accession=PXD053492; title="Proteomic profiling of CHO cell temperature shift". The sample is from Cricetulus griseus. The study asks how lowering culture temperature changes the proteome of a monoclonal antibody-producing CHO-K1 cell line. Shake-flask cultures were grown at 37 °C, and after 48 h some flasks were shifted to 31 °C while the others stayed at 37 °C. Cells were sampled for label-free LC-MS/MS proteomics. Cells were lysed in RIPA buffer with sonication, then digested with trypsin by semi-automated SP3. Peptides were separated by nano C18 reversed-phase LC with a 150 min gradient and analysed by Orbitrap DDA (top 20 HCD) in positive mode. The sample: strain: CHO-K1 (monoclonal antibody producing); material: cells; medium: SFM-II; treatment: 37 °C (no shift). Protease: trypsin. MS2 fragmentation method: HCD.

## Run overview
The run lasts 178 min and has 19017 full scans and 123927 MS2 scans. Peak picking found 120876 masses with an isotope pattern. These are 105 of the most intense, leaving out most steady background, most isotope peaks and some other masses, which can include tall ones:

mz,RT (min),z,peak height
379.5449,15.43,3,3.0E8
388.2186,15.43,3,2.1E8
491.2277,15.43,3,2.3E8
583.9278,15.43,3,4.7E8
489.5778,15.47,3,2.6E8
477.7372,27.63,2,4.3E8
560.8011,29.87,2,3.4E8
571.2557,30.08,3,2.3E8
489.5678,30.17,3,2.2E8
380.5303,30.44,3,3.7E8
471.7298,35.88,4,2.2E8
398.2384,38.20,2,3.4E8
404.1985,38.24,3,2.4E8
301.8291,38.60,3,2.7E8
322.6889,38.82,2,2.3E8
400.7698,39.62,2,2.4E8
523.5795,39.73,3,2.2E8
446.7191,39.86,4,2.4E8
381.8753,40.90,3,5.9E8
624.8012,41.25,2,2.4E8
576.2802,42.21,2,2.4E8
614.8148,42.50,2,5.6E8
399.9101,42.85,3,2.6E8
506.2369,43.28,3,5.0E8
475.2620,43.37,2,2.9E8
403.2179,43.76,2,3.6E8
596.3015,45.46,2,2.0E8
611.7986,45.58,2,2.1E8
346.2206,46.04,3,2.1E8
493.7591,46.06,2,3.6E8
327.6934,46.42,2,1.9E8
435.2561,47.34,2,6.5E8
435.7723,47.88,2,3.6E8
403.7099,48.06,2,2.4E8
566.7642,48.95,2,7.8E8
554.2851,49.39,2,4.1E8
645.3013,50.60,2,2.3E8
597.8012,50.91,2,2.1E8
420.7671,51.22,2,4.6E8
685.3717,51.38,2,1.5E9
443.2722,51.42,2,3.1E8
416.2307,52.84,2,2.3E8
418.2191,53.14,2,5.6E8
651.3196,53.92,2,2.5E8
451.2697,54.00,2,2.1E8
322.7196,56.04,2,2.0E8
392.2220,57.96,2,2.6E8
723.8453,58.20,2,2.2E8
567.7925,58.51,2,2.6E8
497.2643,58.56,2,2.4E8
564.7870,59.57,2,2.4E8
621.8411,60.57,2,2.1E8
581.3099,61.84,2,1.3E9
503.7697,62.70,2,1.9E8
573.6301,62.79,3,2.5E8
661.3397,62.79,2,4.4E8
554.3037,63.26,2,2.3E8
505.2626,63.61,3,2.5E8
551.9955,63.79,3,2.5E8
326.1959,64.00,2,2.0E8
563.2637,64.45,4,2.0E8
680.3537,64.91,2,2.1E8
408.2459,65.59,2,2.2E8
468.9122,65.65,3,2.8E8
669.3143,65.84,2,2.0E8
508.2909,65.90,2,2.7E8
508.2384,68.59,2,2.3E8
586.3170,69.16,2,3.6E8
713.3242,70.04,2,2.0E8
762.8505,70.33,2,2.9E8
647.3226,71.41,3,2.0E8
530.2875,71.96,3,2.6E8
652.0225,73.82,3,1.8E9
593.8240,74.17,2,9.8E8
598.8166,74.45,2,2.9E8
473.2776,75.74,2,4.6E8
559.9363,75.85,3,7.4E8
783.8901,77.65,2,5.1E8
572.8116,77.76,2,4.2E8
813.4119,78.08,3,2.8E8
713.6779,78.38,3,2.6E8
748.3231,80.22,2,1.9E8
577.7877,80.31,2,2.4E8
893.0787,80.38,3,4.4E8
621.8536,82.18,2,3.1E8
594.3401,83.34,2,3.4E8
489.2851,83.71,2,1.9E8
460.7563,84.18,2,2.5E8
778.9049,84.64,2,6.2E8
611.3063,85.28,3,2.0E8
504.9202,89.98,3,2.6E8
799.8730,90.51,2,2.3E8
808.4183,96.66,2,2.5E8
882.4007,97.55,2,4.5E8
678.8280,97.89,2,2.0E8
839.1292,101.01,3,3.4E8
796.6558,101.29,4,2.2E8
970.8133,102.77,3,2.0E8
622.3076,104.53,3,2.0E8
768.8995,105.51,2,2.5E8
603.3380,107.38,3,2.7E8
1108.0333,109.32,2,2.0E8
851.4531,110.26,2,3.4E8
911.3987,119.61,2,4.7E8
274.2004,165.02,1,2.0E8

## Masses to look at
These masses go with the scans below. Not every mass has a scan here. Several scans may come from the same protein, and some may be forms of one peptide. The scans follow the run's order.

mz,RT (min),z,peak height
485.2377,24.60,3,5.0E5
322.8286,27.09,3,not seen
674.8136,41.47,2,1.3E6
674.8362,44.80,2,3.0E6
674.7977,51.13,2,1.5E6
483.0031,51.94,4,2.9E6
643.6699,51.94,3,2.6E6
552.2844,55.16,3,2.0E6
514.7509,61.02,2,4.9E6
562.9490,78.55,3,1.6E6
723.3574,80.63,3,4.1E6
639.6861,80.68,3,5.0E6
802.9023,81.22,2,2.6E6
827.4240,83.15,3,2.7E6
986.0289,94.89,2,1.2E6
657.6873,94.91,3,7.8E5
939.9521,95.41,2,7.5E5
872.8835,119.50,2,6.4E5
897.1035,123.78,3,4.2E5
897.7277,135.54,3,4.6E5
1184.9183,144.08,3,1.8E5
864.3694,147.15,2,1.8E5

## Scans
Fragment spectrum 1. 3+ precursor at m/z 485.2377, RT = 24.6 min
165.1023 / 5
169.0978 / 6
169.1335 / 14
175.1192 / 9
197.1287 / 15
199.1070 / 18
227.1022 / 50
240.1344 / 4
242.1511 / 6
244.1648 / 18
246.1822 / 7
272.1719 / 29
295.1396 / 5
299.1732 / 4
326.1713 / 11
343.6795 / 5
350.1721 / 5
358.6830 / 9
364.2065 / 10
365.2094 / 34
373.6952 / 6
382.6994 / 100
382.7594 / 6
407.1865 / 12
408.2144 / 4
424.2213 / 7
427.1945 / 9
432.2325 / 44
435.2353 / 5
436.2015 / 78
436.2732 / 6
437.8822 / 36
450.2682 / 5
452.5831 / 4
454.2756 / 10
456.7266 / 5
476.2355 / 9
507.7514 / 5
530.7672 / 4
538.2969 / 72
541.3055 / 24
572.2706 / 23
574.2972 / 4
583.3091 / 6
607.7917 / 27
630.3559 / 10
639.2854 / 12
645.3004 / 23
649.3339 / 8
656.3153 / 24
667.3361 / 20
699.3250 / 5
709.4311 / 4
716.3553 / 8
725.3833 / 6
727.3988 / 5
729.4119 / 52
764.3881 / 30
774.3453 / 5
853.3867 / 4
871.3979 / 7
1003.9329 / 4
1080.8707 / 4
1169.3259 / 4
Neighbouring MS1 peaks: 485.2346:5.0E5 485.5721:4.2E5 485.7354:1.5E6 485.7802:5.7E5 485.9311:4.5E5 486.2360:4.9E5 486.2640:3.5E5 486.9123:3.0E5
What each peak is:
- y1, 175.1192
- b3, 240.1344
- y2, 272.1719
- y5(2+), 343.6795
- y11(3+), 437.8822
- y8(2+), 507.7514
- y9(2+), 572.2706
- y10(2+), 607.7917
- y11(2+), 656.3153
Peptide call: AAPAEQAEEREPR
ID confidence: 90%

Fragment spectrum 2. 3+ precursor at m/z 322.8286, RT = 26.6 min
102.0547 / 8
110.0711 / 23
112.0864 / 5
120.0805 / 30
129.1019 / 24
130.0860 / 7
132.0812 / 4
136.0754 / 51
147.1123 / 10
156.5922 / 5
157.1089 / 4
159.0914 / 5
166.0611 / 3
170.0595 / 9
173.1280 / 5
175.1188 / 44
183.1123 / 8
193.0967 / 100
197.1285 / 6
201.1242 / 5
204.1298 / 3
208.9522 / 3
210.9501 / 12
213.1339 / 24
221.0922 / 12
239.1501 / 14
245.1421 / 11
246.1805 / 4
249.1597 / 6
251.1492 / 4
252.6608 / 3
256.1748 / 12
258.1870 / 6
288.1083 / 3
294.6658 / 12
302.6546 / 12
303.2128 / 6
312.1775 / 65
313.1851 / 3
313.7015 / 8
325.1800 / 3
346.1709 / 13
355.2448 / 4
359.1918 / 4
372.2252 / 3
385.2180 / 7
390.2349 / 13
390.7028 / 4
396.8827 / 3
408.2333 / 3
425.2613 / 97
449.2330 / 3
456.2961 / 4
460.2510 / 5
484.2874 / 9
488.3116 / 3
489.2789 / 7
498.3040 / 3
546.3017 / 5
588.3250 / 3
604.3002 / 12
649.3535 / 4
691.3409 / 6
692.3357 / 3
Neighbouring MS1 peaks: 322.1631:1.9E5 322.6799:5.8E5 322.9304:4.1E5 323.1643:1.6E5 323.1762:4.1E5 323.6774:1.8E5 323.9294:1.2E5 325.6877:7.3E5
What each peak is:
- imm(H), 110.0711
- imm(R-NH3), 112.0864
- y2(2+), 156.5922
- y1-H2O, 157.1089
- imm(W), 159.0914
- y1, 175.1188
- y2, 312.1775
- y5(2+), 325.1800
- y6(2+), 390.7028
- y3, 449.2330
- y5, 649.3535
Peptide call: WMSLHHR
ID confidence: 95%

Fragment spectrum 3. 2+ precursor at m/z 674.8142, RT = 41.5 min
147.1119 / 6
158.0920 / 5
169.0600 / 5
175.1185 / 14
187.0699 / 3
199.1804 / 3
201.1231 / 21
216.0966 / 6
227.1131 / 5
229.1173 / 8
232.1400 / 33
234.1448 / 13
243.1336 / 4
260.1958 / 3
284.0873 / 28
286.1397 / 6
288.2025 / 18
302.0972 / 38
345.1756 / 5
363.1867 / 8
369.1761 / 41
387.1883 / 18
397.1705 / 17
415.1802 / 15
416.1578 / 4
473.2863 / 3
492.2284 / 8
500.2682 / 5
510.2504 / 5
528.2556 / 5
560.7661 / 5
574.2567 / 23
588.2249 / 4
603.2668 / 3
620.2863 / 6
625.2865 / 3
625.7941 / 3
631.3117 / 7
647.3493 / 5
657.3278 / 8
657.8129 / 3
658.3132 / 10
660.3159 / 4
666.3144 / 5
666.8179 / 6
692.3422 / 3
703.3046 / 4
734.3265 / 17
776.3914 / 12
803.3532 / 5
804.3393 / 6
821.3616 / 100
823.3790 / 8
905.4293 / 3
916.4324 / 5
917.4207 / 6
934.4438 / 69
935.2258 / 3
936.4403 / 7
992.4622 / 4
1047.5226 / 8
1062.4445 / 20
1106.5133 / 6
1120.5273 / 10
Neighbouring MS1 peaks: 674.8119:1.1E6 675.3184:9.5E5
What each peak is:
- y1, 147.1119
- b2-H2O, 169.0600
- b2, 187.0699
- internal-LS, 201.1231
- internal-DI, 229.1173
- y2, 234.1448
- b3-H2O, 284.0873
- internal-GDI, 286.1397
- b3, 302.0972
- y3-H2O, 345.1756
- y3, 363.1867
- a4, 387.1883
- b4-H2O, 397.1705
- b4, 415.1802
- y4, 492.2284
- b5-H2O, 510.2504
- y5-NH3, 603.2668
- y5, 620.2863
- y6, 734.3265
- y7-H2O, 803.3532
- y7-NH3, 804.3393
- y7, 821.3616
- y8-H2O, 916.4324
- y8-NH3, 917.4207
- y8, 934.4438
- y9, 1047.5226
Peptide call: EGDILSNQEESK
ID confidence: 99%

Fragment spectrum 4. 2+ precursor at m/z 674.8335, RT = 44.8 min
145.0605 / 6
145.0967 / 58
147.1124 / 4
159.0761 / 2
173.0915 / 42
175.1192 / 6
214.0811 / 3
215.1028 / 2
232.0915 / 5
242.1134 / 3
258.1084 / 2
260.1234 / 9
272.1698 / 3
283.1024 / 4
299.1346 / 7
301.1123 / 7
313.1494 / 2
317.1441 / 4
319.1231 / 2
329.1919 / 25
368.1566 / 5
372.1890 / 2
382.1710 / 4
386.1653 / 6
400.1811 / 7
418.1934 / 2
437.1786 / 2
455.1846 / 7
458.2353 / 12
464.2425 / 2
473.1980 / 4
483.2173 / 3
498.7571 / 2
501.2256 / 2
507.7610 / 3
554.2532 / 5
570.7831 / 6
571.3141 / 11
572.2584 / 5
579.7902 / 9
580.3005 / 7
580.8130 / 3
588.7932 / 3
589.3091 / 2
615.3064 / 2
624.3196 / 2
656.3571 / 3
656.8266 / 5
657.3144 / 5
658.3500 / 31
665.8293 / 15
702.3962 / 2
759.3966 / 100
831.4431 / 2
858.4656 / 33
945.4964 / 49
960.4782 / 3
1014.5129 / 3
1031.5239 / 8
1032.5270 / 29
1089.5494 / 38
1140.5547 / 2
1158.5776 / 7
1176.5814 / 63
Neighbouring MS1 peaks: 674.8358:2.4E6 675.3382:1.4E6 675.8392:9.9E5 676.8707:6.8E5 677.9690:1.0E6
What each peak is:
- internal-SG, 145.0605
- a2, 145.0967
- internal-AS, 159.0761
- b2, 173.0915
- y1, 175.1192
- internal-SGS-H2O, 214.0811
- internal-SGS, 232.0915
- b3-H2O, 242.1134
- b3, 260.1234
- y2, 272.1698
- b4-H2O, 299.1346
- b4, 317.1441
- internal-SGSS, 319.1231
- y3, 329.1919
- b5-H2O, 386.1653
- y4, 458.2353
- y9-H2O(2+), 464.2425
- b6-H2O, 473.1980
- y10-H2O(2+), 507.7610
- y5, 571.3141
- y12-H2O(2+), 579.7902
- y12(2+), 588.7932
- y13-H2O(2+), 615.3064
- y6, 658.3500
- p-H2O(2+), 665.8293
- y7, 759.3966
- y8, 858.4656
- y9, 945.4964
- y10-H2O, 1014.5129
- y10, 1032.5270
- y11, 1089.5494
- y12-H2O, 1158.5776
- y12, 1176.5814
Peptide call: TASGSSVTSLEGPR
ID confidence: 99%

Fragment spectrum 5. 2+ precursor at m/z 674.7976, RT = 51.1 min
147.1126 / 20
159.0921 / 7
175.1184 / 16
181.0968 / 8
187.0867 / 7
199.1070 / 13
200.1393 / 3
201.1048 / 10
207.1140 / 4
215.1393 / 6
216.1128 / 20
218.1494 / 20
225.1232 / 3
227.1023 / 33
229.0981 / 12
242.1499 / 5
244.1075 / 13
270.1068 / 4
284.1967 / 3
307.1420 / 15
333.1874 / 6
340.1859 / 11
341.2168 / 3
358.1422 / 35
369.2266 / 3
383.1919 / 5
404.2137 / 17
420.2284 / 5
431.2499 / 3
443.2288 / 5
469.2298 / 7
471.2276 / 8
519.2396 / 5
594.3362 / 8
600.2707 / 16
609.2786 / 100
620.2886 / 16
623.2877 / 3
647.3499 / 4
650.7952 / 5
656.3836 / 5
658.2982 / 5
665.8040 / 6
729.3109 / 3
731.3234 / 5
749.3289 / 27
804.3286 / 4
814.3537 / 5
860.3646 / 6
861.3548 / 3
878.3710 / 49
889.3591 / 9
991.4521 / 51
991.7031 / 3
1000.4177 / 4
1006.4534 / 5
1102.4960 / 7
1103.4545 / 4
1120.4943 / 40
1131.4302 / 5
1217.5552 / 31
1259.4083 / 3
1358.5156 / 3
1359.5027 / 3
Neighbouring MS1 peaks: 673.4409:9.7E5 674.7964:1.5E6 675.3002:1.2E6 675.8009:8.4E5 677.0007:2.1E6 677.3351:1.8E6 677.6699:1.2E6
What each peak is:
- y1, 147.1126
- internal-PE-CO, 199.1070
- y2-H2O, 200.1393
- a2, 201.1048
- y2, 218.1494
- internal-PE, 227.1023
- b2, 229.0981
- internal-PEL, 340.1859
- b3, 358.1422
- y4, 404.2137
- a4, 443.2288
- internal-PELE, 469.2298
- b4, 471.2276
- y5, 519.2396
- b5, 600.2707
- y11(2+), 609.2786
- y6, 620.2886
- b6, 729.3109
- y7-H2O, 731.3234
- y7, 749.3289
- y8-H2O, 860.3646
- y8-NH3, 861.3548
- y8, 878.3710
- y9, 991.4521
- y10-H2O, 1102.4960
- y10, 1120.4943
- y11, 1217.5552
Peptide call: MPELEETDGEAK
ID confidence: 99%

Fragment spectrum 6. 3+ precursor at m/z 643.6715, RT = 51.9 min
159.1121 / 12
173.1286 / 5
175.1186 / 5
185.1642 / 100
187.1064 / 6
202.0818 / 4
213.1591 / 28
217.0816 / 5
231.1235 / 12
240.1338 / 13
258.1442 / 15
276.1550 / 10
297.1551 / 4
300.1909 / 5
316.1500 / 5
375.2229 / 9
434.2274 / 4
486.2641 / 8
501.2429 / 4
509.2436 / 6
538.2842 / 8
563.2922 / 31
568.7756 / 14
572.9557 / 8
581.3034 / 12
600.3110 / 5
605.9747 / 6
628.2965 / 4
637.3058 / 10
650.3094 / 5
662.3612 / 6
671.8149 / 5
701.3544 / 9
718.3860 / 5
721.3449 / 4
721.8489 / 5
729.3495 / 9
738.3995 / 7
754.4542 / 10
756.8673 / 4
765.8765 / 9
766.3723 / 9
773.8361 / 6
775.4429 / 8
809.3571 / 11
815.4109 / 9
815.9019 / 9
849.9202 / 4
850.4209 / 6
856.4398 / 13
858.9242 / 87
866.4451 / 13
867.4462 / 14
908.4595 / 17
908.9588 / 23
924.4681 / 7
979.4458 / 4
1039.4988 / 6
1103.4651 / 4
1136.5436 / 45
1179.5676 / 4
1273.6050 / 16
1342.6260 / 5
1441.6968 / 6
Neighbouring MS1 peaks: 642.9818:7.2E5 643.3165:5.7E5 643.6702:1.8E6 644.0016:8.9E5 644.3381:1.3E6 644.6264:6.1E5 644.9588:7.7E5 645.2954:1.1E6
What each peak is:
- internal-VS-CO, 159.1121
- a2, 185.1642
- internal-VS, 187.1064
- b2, 213.1591
- y2-H2O, 258.1442
- y2, 276.1550
- b3, 300.1909
- internal-SVE, 316.1500
- y3, 375.2229
- y4, 538.2842
- y10(2+), 568.7756
- y15(3+), 572.9557
- y16(3+), 605.9747
- y11-H2O(2+), 628.2965
- y11(2+), 637.3058
- y12(2+), 701.3544
- y6, 738.3995
- y13-H2O(2+), 756.8673
- y13(2+), 765.8765
- y13(2+) M+1, 766.3723
- b7-H2O, 775.4429
- y14(2+), 815.4109
- y15-H2O(2+), 849.9202
- y15-H2O(2+) M+1, 850.4209
- y15(2+), 858.9242
- y16(2+), 908.4595
- y16(2+) M+1, 908.9588
- y8, 924.4681
- y9, 1039.4988
- y10, 1136.5436
- y11, 1273.6050
Peptide call: IVSVEKHPDADSLYVEK
ID confidence: 99%

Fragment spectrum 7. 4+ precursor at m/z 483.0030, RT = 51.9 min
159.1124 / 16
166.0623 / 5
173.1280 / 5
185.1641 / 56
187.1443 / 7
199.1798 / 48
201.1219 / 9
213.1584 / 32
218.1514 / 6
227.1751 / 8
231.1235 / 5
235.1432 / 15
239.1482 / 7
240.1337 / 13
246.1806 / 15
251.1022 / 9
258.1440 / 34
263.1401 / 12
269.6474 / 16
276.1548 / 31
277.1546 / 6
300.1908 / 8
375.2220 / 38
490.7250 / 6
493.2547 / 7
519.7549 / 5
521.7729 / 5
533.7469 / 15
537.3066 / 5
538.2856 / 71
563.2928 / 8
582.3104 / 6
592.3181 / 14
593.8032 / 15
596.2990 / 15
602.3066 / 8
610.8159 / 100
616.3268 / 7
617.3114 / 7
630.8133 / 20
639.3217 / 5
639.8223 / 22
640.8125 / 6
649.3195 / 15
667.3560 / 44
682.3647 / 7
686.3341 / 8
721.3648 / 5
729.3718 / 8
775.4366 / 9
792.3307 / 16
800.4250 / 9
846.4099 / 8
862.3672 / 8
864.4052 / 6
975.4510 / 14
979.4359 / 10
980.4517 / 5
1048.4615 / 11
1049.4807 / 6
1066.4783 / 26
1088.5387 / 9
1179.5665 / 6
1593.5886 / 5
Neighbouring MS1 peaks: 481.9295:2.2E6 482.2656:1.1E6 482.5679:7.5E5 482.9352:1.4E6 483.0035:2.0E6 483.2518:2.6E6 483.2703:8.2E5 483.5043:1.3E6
The same neutral mass as scan 6, at another charge and at about the same time. Shared peaks include that scan's b2, b3, y2, y3 and y4.
What each peak is:
- a2, 185.1641
- b2, 213.1584
- y2-H2O, 258.1440
- y4(2+), 269.6474
- y2, 276.1548
- b3, 300.1908
- y3, 375.2220
- y4, 538.2856
- b11(2+), 596.2990
- b12-H2O(2+), 630.8133
- b12(2+), 639.8223
- y6-NH3, 721.3648
- b7-H2O, 775.4366
Peptide call: IVSVEKHPDADSLYVEK
ID confidence: 90%

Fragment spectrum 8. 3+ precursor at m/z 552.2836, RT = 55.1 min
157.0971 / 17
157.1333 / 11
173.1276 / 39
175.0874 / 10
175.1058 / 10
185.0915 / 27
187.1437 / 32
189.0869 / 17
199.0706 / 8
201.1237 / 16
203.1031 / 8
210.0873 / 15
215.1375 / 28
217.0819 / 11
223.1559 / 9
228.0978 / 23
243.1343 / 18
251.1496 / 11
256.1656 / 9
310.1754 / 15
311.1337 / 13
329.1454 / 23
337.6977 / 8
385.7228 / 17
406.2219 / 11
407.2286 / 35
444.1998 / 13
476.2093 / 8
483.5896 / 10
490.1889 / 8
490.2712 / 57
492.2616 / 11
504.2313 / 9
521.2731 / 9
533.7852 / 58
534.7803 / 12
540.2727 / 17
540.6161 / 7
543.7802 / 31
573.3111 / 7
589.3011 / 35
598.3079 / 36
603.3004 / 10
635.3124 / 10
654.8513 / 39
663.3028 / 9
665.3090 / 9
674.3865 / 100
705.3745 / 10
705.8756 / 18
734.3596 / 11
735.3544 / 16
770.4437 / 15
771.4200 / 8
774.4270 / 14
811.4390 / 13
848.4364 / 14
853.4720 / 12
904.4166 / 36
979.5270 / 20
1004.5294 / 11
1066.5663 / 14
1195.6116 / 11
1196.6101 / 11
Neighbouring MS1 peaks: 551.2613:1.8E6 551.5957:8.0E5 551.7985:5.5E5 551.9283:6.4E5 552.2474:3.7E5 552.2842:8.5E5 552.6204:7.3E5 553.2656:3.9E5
What each peak is:
- internal-SP-CO, 157.0971
- internal-TT-CO, 175.1058
- internal-SP, 185.0915
- internal-TL-CO, 187.1437
- internal-ST, 189.0869
- internal-ES-H2O, 199.0706
- internal-TT, 203.1031
- internal-TL, 215.1375
- internal-ES, 217.0819
- b3-H2O, 228.0978
- internal-LE, 243.1343
- y2, 310.1754
- b4-H2O, 329.1454
- y6(2+), 337.6977
- y7(2+), 406.2219
- y3, 407.2286
- y9(2+), 490.2712
- y10(2+), 533.7852
- internal-PAHPGL, 573.3111
- y11-H2O(2+), 589.3011
- y11(2+), 598.3079
- y12(2+), 654.8513
- y6, 674.3865
- y13(2+), 705.3745
- y7, 811.4390
- y9, 979.5270
- y10, 1066.5663
- y11, 1195.6116
- y11 M+1, 1196.6101
Peptide call: GSTTLESPAHPGLPYK
ID confidence: 99%

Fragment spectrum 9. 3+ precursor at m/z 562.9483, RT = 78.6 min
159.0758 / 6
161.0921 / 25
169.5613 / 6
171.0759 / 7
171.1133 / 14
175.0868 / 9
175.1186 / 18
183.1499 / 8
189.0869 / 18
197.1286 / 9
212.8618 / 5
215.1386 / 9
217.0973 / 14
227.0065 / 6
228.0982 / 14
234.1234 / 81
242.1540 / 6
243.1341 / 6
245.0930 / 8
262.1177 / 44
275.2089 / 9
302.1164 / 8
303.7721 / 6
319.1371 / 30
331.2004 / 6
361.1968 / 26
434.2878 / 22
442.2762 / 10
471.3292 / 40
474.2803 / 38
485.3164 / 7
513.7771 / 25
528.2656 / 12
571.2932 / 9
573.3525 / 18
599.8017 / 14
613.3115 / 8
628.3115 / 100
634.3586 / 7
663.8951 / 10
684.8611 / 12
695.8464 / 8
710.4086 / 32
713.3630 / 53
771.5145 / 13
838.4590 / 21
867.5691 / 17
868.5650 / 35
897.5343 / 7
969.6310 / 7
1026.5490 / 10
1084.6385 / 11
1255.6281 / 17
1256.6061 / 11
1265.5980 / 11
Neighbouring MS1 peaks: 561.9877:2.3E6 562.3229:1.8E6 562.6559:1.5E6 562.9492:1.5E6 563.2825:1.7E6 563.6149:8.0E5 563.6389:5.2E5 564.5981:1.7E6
What each peak is:
- internal-ST-CO, 161.0921
- internal-ST-H2O, 171.0759
- internal-GI, 171.1133
- y1, 175.1186
- internal-ST, 189.0869
- a2, 234.1234
- b2-NH3, 245.0930
- b2, 262.1177
- b3-NH3, 302.1164
- b3, 319.1371
- y2, 361.1968
- y3, 474.2803
- y8(2+), 513.7771
- y9(2+), 571.2932
- y4, 573.3525
- y10(2+), 599.8017
- y11(2+), 628.3115
- y12(2+), 684.8611
- y5, 710.4086
- y13(2+), 713.3630
- y6, 838.4590
- y8, 1026.5490
- y11, 1255.6281
Peptide call: NFGIGGDSTQHVLWR
ID confidence: 99%

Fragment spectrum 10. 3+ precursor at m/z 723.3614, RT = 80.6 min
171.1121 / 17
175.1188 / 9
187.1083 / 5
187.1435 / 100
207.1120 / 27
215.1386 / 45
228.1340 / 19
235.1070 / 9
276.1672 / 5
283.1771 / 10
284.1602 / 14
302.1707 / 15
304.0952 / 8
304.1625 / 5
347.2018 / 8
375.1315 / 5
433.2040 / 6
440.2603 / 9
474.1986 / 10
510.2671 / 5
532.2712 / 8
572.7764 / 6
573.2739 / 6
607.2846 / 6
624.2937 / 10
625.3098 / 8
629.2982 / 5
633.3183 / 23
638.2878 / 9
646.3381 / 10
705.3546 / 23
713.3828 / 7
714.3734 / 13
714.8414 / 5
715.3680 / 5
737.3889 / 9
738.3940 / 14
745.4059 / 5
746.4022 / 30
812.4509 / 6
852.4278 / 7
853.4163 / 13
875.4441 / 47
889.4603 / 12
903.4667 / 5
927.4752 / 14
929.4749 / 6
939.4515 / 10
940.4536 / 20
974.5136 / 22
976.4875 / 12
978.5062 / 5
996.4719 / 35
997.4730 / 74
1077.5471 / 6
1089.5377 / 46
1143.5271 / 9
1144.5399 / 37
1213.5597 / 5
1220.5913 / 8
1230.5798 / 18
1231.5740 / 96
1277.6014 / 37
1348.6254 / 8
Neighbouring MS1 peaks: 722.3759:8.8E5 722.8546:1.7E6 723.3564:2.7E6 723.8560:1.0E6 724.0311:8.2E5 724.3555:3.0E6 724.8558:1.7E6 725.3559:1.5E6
What each peak is:
- y5, 646.3381
- b7, 713.3828
- y6, 745.4059
- b8, 812.4509
- y8, 889.4603
- b9, 927.4752
- y9, 976.4875
- y10, 1077.5471
Peptide call: KLGADEVVDYTSGSVEEQLK isolated at M+1
ID confidence: 90%

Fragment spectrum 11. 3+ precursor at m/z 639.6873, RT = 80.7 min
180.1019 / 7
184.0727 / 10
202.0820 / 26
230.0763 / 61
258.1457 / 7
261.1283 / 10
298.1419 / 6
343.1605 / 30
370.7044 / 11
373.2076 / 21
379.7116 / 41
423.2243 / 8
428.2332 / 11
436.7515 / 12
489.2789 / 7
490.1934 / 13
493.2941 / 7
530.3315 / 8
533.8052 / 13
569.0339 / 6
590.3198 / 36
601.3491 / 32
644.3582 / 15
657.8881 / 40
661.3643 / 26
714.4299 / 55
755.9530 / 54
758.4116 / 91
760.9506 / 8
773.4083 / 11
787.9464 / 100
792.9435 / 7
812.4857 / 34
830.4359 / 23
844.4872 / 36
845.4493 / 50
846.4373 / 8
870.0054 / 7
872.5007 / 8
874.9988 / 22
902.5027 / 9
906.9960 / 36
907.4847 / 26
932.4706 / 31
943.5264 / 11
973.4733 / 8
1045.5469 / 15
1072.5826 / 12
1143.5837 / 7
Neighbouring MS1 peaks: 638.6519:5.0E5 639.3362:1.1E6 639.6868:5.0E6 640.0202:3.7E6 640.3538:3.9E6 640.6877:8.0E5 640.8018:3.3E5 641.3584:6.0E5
What each peak is: none made
Peptide call: not identified
Part of the spectrum fits: KPYVLNDLEAEASLPEK (3+, m/z 639.34): y3 373.2076, y6 644.3582, y7 773.4083, b7 830.4359, b8 943.5264

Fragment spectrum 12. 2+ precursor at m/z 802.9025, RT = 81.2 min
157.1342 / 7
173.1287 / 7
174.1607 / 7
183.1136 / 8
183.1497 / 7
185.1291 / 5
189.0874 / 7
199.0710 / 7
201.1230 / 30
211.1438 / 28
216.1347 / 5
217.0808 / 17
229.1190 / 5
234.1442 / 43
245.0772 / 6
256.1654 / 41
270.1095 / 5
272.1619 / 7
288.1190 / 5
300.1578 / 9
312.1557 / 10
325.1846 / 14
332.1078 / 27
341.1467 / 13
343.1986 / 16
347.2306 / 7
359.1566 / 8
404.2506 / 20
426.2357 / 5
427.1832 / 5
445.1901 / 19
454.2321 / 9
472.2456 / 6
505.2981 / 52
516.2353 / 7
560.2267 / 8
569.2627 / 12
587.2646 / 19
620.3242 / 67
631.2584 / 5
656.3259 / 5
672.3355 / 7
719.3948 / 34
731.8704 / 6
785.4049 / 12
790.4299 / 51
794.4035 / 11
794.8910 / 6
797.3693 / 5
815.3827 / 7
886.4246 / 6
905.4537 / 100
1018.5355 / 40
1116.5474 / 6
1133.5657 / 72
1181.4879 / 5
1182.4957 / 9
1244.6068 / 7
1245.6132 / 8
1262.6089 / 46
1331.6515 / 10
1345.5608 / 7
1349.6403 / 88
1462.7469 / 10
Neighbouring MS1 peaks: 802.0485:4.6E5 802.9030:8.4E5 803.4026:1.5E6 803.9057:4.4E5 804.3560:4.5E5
What each peak is:
- internal-AL-CO, 157.1342
- internal-LS-CO, 173.1287
- internal-LS-H2O, 183.1136
- internal-AL, 185.1291
- internal-SE-CO, 189.0874
- internal-SE-H2O, 199.0710
- internal-LS, 201.1230
- y2-H2O, 216.1347
- internal-SE, 217.0808
- internal-DL, 229.1190
- y2, 234.1442
- internal-ED, 245.0772
- b3, 256.1654
- internal-ALS, 272.1619
- internal-LDA, 300.1578
- b4-H2O, 325.1846
- internal-SED, 332.1078
- b4, 343.1986
- y3, 347.2306
- y4, 404.2506
- internal-LSED, 445.1901
- b5-H2O, 454.2321
- b5, 472.2456
- y5, 505.2981
- b6-H2O, 569.2627
- b6, 587.2646
- y6, 620.3242
- y7, 719.3948
- y14(2+), 731.8704
- y8, 790.4299
- p-NH3(2+), 794.4035
- b8-H2O, 797.3693
- b8, 815.3827
- b9, 886.4246
- y9, 905.4537
- y10, 1018.5355
- y11-NH3, 1116.5474
- y11, 1133.5657
- y12-H2O, 1244.6068
- y12-H2O M+1, 1245.6132
- y12, 1262.6089
- y13-H2O, 1331.6515
- y13, 1349.6403
- y14, 1462.7469
Peptide call: AALSEDLDAVDTGISK
ID confidence: 99%

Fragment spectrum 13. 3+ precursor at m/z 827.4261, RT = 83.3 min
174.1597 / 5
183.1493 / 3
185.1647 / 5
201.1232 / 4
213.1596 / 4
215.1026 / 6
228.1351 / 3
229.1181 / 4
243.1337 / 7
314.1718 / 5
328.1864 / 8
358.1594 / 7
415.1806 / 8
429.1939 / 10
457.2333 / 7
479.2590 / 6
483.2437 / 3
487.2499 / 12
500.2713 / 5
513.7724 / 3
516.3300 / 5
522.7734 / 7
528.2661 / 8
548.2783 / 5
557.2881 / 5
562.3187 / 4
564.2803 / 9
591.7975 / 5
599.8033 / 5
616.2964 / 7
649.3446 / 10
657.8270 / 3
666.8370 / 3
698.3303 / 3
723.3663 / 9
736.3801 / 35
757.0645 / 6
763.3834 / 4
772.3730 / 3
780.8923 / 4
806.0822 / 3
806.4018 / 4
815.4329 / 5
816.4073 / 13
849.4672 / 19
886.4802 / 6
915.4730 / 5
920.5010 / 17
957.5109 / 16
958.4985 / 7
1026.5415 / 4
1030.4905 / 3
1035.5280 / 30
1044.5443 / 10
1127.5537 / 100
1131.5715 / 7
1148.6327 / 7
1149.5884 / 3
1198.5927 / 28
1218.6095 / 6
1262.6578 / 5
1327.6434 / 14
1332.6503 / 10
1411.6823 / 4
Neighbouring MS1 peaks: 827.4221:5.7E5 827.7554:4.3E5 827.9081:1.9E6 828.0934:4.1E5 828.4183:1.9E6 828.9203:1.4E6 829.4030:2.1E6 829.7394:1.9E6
What each peak is:
- a2, 185.1647
- internal-LS, 201.1232
- b2, 213.1596
- internal-NL, 228.1351
- internal-LD, 229.1181
- b9(2+), 479.2590
- b10-H2O(2+), 513.7724
- b4, 516.3300
- b10(2+), 522.7734
- b11-H2O(2+), 557.2881
- y5, 562.3187
- y6, 649.3446
- b13-H2O(2+), 657.8270
- b13(2+), 666.8370
- b14(2+), 723.3663
- y7, 736.3801
- b15-NH3(2+), 772.3730
- b15(2+), 780.8923
- b7, 815.4329
- b16(2+), 816.4073
- y8, 849.4672
- b8, 886.4802
- y9, 920.5010
- b9, 957.5109
- b10-H2O, 1026.5415
- y10, 1035.5280
- b10, 1044.5443
- b11, 1131.5715
- b12, 1218.6095
- y12, 1262.6578
- b13, 1332.6503
Peptide call: VLFRPSDAASSSNLDALSSNTSLK
ID confidence: 99%
Probably mixed in: VDIEAPDVSIEGPEGK (2+, m/z 827.91): b2 215.1026, b3 328.1864, y5 487.2499, b5 528.2661, y6 616.2964, y9 915.4730, y11 1127.5537, y12 1198.5927

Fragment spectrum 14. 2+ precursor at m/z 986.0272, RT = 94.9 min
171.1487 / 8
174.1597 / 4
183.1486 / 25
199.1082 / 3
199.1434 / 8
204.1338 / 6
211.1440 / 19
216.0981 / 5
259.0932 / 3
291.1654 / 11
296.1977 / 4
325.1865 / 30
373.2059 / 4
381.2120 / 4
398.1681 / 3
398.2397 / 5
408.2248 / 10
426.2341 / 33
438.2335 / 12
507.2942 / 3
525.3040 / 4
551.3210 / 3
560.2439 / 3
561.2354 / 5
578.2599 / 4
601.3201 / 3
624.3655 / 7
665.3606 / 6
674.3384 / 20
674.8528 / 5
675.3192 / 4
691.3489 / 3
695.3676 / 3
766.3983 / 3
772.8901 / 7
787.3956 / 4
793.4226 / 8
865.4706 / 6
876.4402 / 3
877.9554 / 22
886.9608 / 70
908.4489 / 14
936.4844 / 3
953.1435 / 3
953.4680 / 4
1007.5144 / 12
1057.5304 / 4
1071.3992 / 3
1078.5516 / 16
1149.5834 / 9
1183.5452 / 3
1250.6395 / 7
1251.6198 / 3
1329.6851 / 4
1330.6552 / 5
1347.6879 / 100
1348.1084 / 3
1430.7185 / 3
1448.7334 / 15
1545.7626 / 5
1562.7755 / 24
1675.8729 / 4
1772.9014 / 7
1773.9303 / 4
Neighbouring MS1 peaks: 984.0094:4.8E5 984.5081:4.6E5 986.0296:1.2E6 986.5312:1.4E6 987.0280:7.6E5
What each peak is:
- a2, 171.1487
- internal-PI-CO, 183.1486
- internal-TP, 199.1082
- b2, 199.1434
- y2, 204.1338
- internal-PI, 211.1440
- internal-NT, 216.0981
- y3, 291.1654
- b3, 296.1977
- internal-PIN, 325.1865
- internal-PINT, 426.2341
- y4, 438.2335
- y5, 551.3210
- b6, 624.3655
- y6, 665.3606
- y13(2+), 674.3384
- y15-H2O(2+), 772.8901
- y7, 793.4226
- y17-H2O(2+), 877.9554
- y17(2+), 886.9608
- y8, 908.4489
- y18(2+), 936.4844
- y9, 1007.5144
- y10, 1078.5516
- y11, 1149.5834
- y12, 1250.6395
- y13-H2O, 1329.6851
- y13-NH3, 1330.6552
- y13, 1347.6879
- y14-H2O, 1430.7185
- y14, 1448.7334
- y15-NH3, 1545.7626
- y15, 1562.7755
- y16, 1675.8729
- y17, 1772.9014
Peptide call: VVPINTPTAAVDQNLFSGK
ID confidence: 99%

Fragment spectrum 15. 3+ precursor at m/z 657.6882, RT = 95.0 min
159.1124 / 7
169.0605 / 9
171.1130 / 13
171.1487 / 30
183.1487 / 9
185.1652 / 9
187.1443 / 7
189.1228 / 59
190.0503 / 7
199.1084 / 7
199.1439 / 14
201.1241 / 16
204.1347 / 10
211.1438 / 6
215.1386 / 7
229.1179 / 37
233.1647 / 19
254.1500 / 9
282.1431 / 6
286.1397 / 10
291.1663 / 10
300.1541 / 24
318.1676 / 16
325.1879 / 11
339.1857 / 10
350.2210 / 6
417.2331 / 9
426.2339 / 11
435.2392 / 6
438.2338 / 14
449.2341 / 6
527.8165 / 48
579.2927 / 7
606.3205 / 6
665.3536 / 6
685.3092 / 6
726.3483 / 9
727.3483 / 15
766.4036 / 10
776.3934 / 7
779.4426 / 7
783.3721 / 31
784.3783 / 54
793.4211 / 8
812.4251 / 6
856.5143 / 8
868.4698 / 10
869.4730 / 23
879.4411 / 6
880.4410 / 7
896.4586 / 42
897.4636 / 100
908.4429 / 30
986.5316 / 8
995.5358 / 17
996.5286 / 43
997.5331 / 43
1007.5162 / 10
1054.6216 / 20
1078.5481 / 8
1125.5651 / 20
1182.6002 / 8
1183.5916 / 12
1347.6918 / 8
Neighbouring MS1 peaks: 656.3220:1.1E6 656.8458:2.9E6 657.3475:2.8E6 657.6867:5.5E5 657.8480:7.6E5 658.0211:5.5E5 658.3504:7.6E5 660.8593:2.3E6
Same neutral mass as scan 14, at another charge and at about the same time. Recurring here: that scan's y3, y4, y6, y7, y8, y9, y10 and y13.
What each peak is:
- a2, 171.1487
- b2, 199.1439
- y2, 204.1347
- y3, 291.1663
- y4, 438.2338
- y6, 665.3536
- y7-NH3, 776.3934
- y7, 793.4211
- y8, 908.4429
- y9, 1007.5162
- y10, 1078.5481
- y13, 1347.6918
Peptide call: VVPINTPTAAVDQNLFSGK
ID confidence: 90%

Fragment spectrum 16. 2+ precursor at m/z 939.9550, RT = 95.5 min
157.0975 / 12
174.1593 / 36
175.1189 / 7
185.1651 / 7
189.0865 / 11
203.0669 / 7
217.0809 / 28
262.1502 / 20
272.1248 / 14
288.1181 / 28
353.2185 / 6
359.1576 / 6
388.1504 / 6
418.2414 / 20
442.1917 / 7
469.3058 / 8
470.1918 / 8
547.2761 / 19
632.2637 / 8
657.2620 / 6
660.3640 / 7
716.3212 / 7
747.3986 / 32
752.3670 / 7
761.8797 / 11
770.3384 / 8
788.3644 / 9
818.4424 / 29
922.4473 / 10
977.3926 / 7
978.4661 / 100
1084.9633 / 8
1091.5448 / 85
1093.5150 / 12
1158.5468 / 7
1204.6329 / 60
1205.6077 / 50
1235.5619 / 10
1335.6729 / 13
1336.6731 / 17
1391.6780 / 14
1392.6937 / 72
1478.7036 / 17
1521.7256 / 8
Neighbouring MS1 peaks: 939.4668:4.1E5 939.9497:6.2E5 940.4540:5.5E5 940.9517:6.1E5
What each peak is:
- b2, 157.0975
- y1, 175.1189
- internal-DS, 203.0669
- y2, 262.1502
- b3, 272.1248
- b4, 359.1576
- y4, 418.2414
- b5-NH3, 470.1918
- y5, 547.2761
- b7-H2O, 657.2620
- y6, 660.3640
- y7, 747.3986
- y14-NH3(2+), 752.3670
- b8-H2O, 770.3384
- b8, 788.3644
- y8, 818.4424
- y9, 978.4661
- y10, 1091.5448
- y11, 1204.6329
- y12, 1335.6729
- y12 M+1, 1336.6731
- y13, 1392.6937
Peptide call: GVDSQGMLLC(+57.02)ASIEGVSR
ID confidence: 99%

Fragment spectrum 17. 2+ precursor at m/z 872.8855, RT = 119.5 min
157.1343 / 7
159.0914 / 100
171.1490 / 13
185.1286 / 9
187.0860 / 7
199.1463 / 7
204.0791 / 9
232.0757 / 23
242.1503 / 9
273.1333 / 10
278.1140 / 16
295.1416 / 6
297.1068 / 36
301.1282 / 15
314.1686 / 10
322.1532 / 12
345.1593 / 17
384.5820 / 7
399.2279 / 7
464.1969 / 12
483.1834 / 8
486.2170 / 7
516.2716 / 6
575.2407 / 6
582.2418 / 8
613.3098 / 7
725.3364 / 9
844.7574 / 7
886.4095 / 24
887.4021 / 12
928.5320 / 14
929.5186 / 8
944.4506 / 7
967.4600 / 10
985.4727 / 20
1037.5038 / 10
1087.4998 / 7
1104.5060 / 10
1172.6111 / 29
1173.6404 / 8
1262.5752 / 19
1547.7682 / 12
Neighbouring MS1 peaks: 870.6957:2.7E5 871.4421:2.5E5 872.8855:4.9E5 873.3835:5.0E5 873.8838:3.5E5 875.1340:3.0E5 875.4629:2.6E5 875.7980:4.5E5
What each peak is:
- internal-AL-CO, 157.1343
- imm(W), 159.0914
- internal-AL, 185.1286
- a2, 204.0791
- b2, 232.0757
- internal-ALG, 242.1503
- internal-NW-CO, 273.1333
- internal-YN, 278.1140
- y2, 297.1068
- internal-NW, 301.1282
- b3, 345.1593
- y3, 483.1834
- b9, 886.4095
- b10-H2O, 967.4600
- b10, 985.4727
- b12, 1262.5752
Peptide call: C(+57.02)ALGGQGLEVYNWYD
ID confidence: 90%

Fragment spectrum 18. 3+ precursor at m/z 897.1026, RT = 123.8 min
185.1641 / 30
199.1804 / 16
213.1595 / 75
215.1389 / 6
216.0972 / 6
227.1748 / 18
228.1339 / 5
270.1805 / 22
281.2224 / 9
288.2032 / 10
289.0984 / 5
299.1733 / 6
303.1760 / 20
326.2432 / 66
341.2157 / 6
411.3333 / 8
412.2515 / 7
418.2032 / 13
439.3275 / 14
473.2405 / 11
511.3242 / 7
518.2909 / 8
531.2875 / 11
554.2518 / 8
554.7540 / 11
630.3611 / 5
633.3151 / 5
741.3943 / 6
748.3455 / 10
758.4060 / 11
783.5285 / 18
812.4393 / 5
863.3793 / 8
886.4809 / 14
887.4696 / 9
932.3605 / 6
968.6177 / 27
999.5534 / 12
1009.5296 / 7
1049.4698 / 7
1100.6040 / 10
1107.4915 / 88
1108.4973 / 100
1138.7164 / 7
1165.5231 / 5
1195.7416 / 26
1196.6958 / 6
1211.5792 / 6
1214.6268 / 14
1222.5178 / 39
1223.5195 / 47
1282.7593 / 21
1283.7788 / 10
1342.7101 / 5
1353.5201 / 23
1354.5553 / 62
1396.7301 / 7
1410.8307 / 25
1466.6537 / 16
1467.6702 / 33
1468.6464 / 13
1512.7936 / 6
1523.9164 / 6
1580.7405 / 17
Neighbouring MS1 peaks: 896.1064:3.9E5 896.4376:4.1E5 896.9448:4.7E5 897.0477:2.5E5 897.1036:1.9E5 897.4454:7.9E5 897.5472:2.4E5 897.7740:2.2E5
What each peak is:
- a2, 215.1389
- y2, 303.1760
- y3, 418.2032
- y4, 531.2875
- y5, 630.3611
- y6-NH3, 741.3943
- y6, 758.4060
- y14-NH3(2+), 812.4393
- y7, 886.4809
- b8-H2O, 932.3605
- y8, 999.5534
- y9, 1100.6040
- y10, 1214.6268
- y11, 1342.7101
- y13, 1512.7936
Peptide call: ELC(+57.02)QSC(+57.02)ATVQGLQNTLQQVLDQR
ID confidence: 90%
Probably mixed in: IVIIMDPFDDDLTER (2+, m/z 896.44): b2 213.1595, b3 326.2432, b4 439.3275, y4 518.2909, y5 633.3151, y6 748.3455, y9 1107.4915, y10 1222.5178

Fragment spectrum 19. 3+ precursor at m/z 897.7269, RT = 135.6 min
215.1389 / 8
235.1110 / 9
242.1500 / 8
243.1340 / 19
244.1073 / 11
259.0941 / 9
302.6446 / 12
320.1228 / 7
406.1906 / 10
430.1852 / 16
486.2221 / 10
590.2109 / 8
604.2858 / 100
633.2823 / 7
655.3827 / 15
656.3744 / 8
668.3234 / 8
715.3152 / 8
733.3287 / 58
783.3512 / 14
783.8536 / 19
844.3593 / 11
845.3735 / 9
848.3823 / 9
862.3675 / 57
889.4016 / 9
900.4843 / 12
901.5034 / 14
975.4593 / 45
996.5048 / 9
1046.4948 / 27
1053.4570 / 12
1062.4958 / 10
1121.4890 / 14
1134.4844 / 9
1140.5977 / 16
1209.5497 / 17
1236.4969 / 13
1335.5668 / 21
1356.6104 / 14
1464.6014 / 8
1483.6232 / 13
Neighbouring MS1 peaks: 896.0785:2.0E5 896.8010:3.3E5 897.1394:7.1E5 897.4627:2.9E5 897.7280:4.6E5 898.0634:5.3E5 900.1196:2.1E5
What each peak is:
- internal-LE-CO, 215.1389
- internal-LE, 243.1340
- b2, 244.1073
- internal-EE, 259.0941
- y5(2+), 302.6446
- y3, 406.1906
- b3, 430.1852
- y5, 604.2858
- y6-H2O, 715.3152
- y6, 733.3287
- y7-H2O, 844.3593
- y7, 862.3675
- y8, 975.4593
- y9, 1046.4948
- b9, 1121.4890
- y10, 1209.5497
- b10, 1236.4969
- b11, 1335.5668
- y11, 1356.6104
- b12-H2O, 1464.6014
Peptide call: GWWFSEQEADVFYALEEPTAC(+57.02)R
ID confidence: 99%

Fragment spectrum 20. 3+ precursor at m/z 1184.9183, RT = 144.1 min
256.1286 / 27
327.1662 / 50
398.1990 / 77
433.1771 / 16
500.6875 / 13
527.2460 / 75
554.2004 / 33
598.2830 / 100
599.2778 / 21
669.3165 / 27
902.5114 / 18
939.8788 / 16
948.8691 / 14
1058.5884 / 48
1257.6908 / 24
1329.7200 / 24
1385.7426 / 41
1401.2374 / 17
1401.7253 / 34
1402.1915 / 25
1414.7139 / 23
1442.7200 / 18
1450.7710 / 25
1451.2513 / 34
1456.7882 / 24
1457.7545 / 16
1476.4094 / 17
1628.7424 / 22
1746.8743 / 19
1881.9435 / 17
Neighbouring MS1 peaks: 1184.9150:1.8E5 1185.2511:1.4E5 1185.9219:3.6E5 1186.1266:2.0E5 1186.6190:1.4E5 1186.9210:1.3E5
What each peak is: none made
Peptide call: no peptide assigned

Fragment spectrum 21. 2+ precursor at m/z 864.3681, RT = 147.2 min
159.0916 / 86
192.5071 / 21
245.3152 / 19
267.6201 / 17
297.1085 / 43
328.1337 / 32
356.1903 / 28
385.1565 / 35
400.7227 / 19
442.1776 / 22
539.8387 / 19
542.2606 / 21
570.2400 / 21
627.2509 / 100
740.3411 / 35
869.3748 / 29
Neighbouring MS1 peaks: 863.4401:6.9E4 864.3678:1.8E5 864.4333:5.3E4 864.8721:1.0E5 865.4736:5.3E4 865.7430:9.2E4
Against scan 17, the neutral mass is about 17.03 Da lighter. The peaks in common include scan 17's y2. Shifted by that mass: scan 17's b3 to 328.1337, b9 to 869.3748.
What each peak is:
- imm(W), 159.0916
- y2, 297.1085
- b3, 328.1337
- b4, 385.1565
- b5, 442.1776
- b6, 570.2400
- b7, 627.2509
- b8, 740.3411
- b9, 869.3748
Peptide call: C(+39.99)ALGGQGLEVYNWYD
ID confidence: 70%

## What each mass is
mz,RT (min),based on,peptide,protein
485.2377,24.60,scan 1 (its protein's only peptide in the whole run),AAPAEQAEEREPR,Fam241a (rests on one peptide)
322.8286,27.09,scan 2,WMSLHHR,Pafah1b3
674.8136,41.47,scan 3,EGDILSNQEESK,Dffa
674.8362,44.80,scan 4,TASGSSVTSLEGPR,Ndrg1
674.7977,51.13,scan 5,MPELEETDGEAK,Wdr6
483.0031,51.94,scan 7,IVSVEKHPDADSLYVEK,Yars1
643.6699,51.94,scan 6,IVSVEKHPDADSLYVEK,Yars1
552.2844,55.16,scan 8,GSTTLESPAHPGLPYK,Wdr6
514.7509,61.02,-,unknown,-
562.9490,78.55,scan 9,NFGIGGDSTQHVLWR,Pafah1b3
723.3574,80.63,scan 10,KLGADEVVDYTSGSVEEQLK isolated at M+1,Rtn4ip1
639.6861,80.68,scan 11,unknown,-
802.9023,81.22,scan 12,AALSEDLDAVDTGISK,Dffa
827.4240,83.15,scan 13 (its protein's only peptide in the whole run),VLFRPSDAASSSNLDALSSNTSLK,Protein DDX26B-like protein (A0A061HYH5) (rests on one peptide)
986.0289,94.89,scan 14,VVPINTPTAAVDQNLFSGK,Wdr6
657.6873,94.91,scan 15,VVPINTPTAAVDQNLFSGK,Wdr6
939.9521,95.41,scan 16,GVDSQGMLLC(+57.02)ASIEGVSR,Yars1
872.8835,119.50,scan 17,C(+57.02)ALGGQGLEVYNWYD,Wdr6
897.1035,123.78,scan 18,ELC(+57.02)QSC(+57.02)ATVQGLQNTLQQVLDQR,Dffa
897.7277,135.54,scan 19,GWWFSEQEADVFYALEEPTAC(+57.02)R,2-(3-amino-3-carboxypropyl)histidine synthase subunit 1 (G3HVC7)
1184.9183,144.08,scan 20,unknown,-
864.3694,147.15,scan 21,C(+39.99)ALGGQGLEVYNWYD (uncertain),"Wdr6, if the peptide is right"

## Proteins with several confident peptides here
- Scans 2 and 9: 2 peptides of Platelet-activating factor acetylhydrolase IB subunit alpha1 (Pafah1b3, A0A9J7GHW1). These scans cover residues 68-74 and 114-128 of its 276 residues.
- Scans 3, 12 and 18: 3 peptides of DNA fragmentation factor subunit alpha (Dffa, A0A8C2MJP3). These scans cover residues 160-182 and 202-229 of its 331 residues.
- Scans 5, 8, 14, 15 and 17: 4 peptides of tRNA (34-2'-O)-methyltransferase regulator WDR6 (Wdr6, A0A8C2MPW1). These scans cover residues 419-437, 955-970, 1018-1029 and 1109-1123 of its 1123 residues. Scan 21 may belong here too.
- Scans 6, 7 and 16: 2 peptides of Tyrosine--tRNA ligase (Yars1, A0A8C2LU27). These scans cover residues 411-427 and 469-486 of its 564 residues.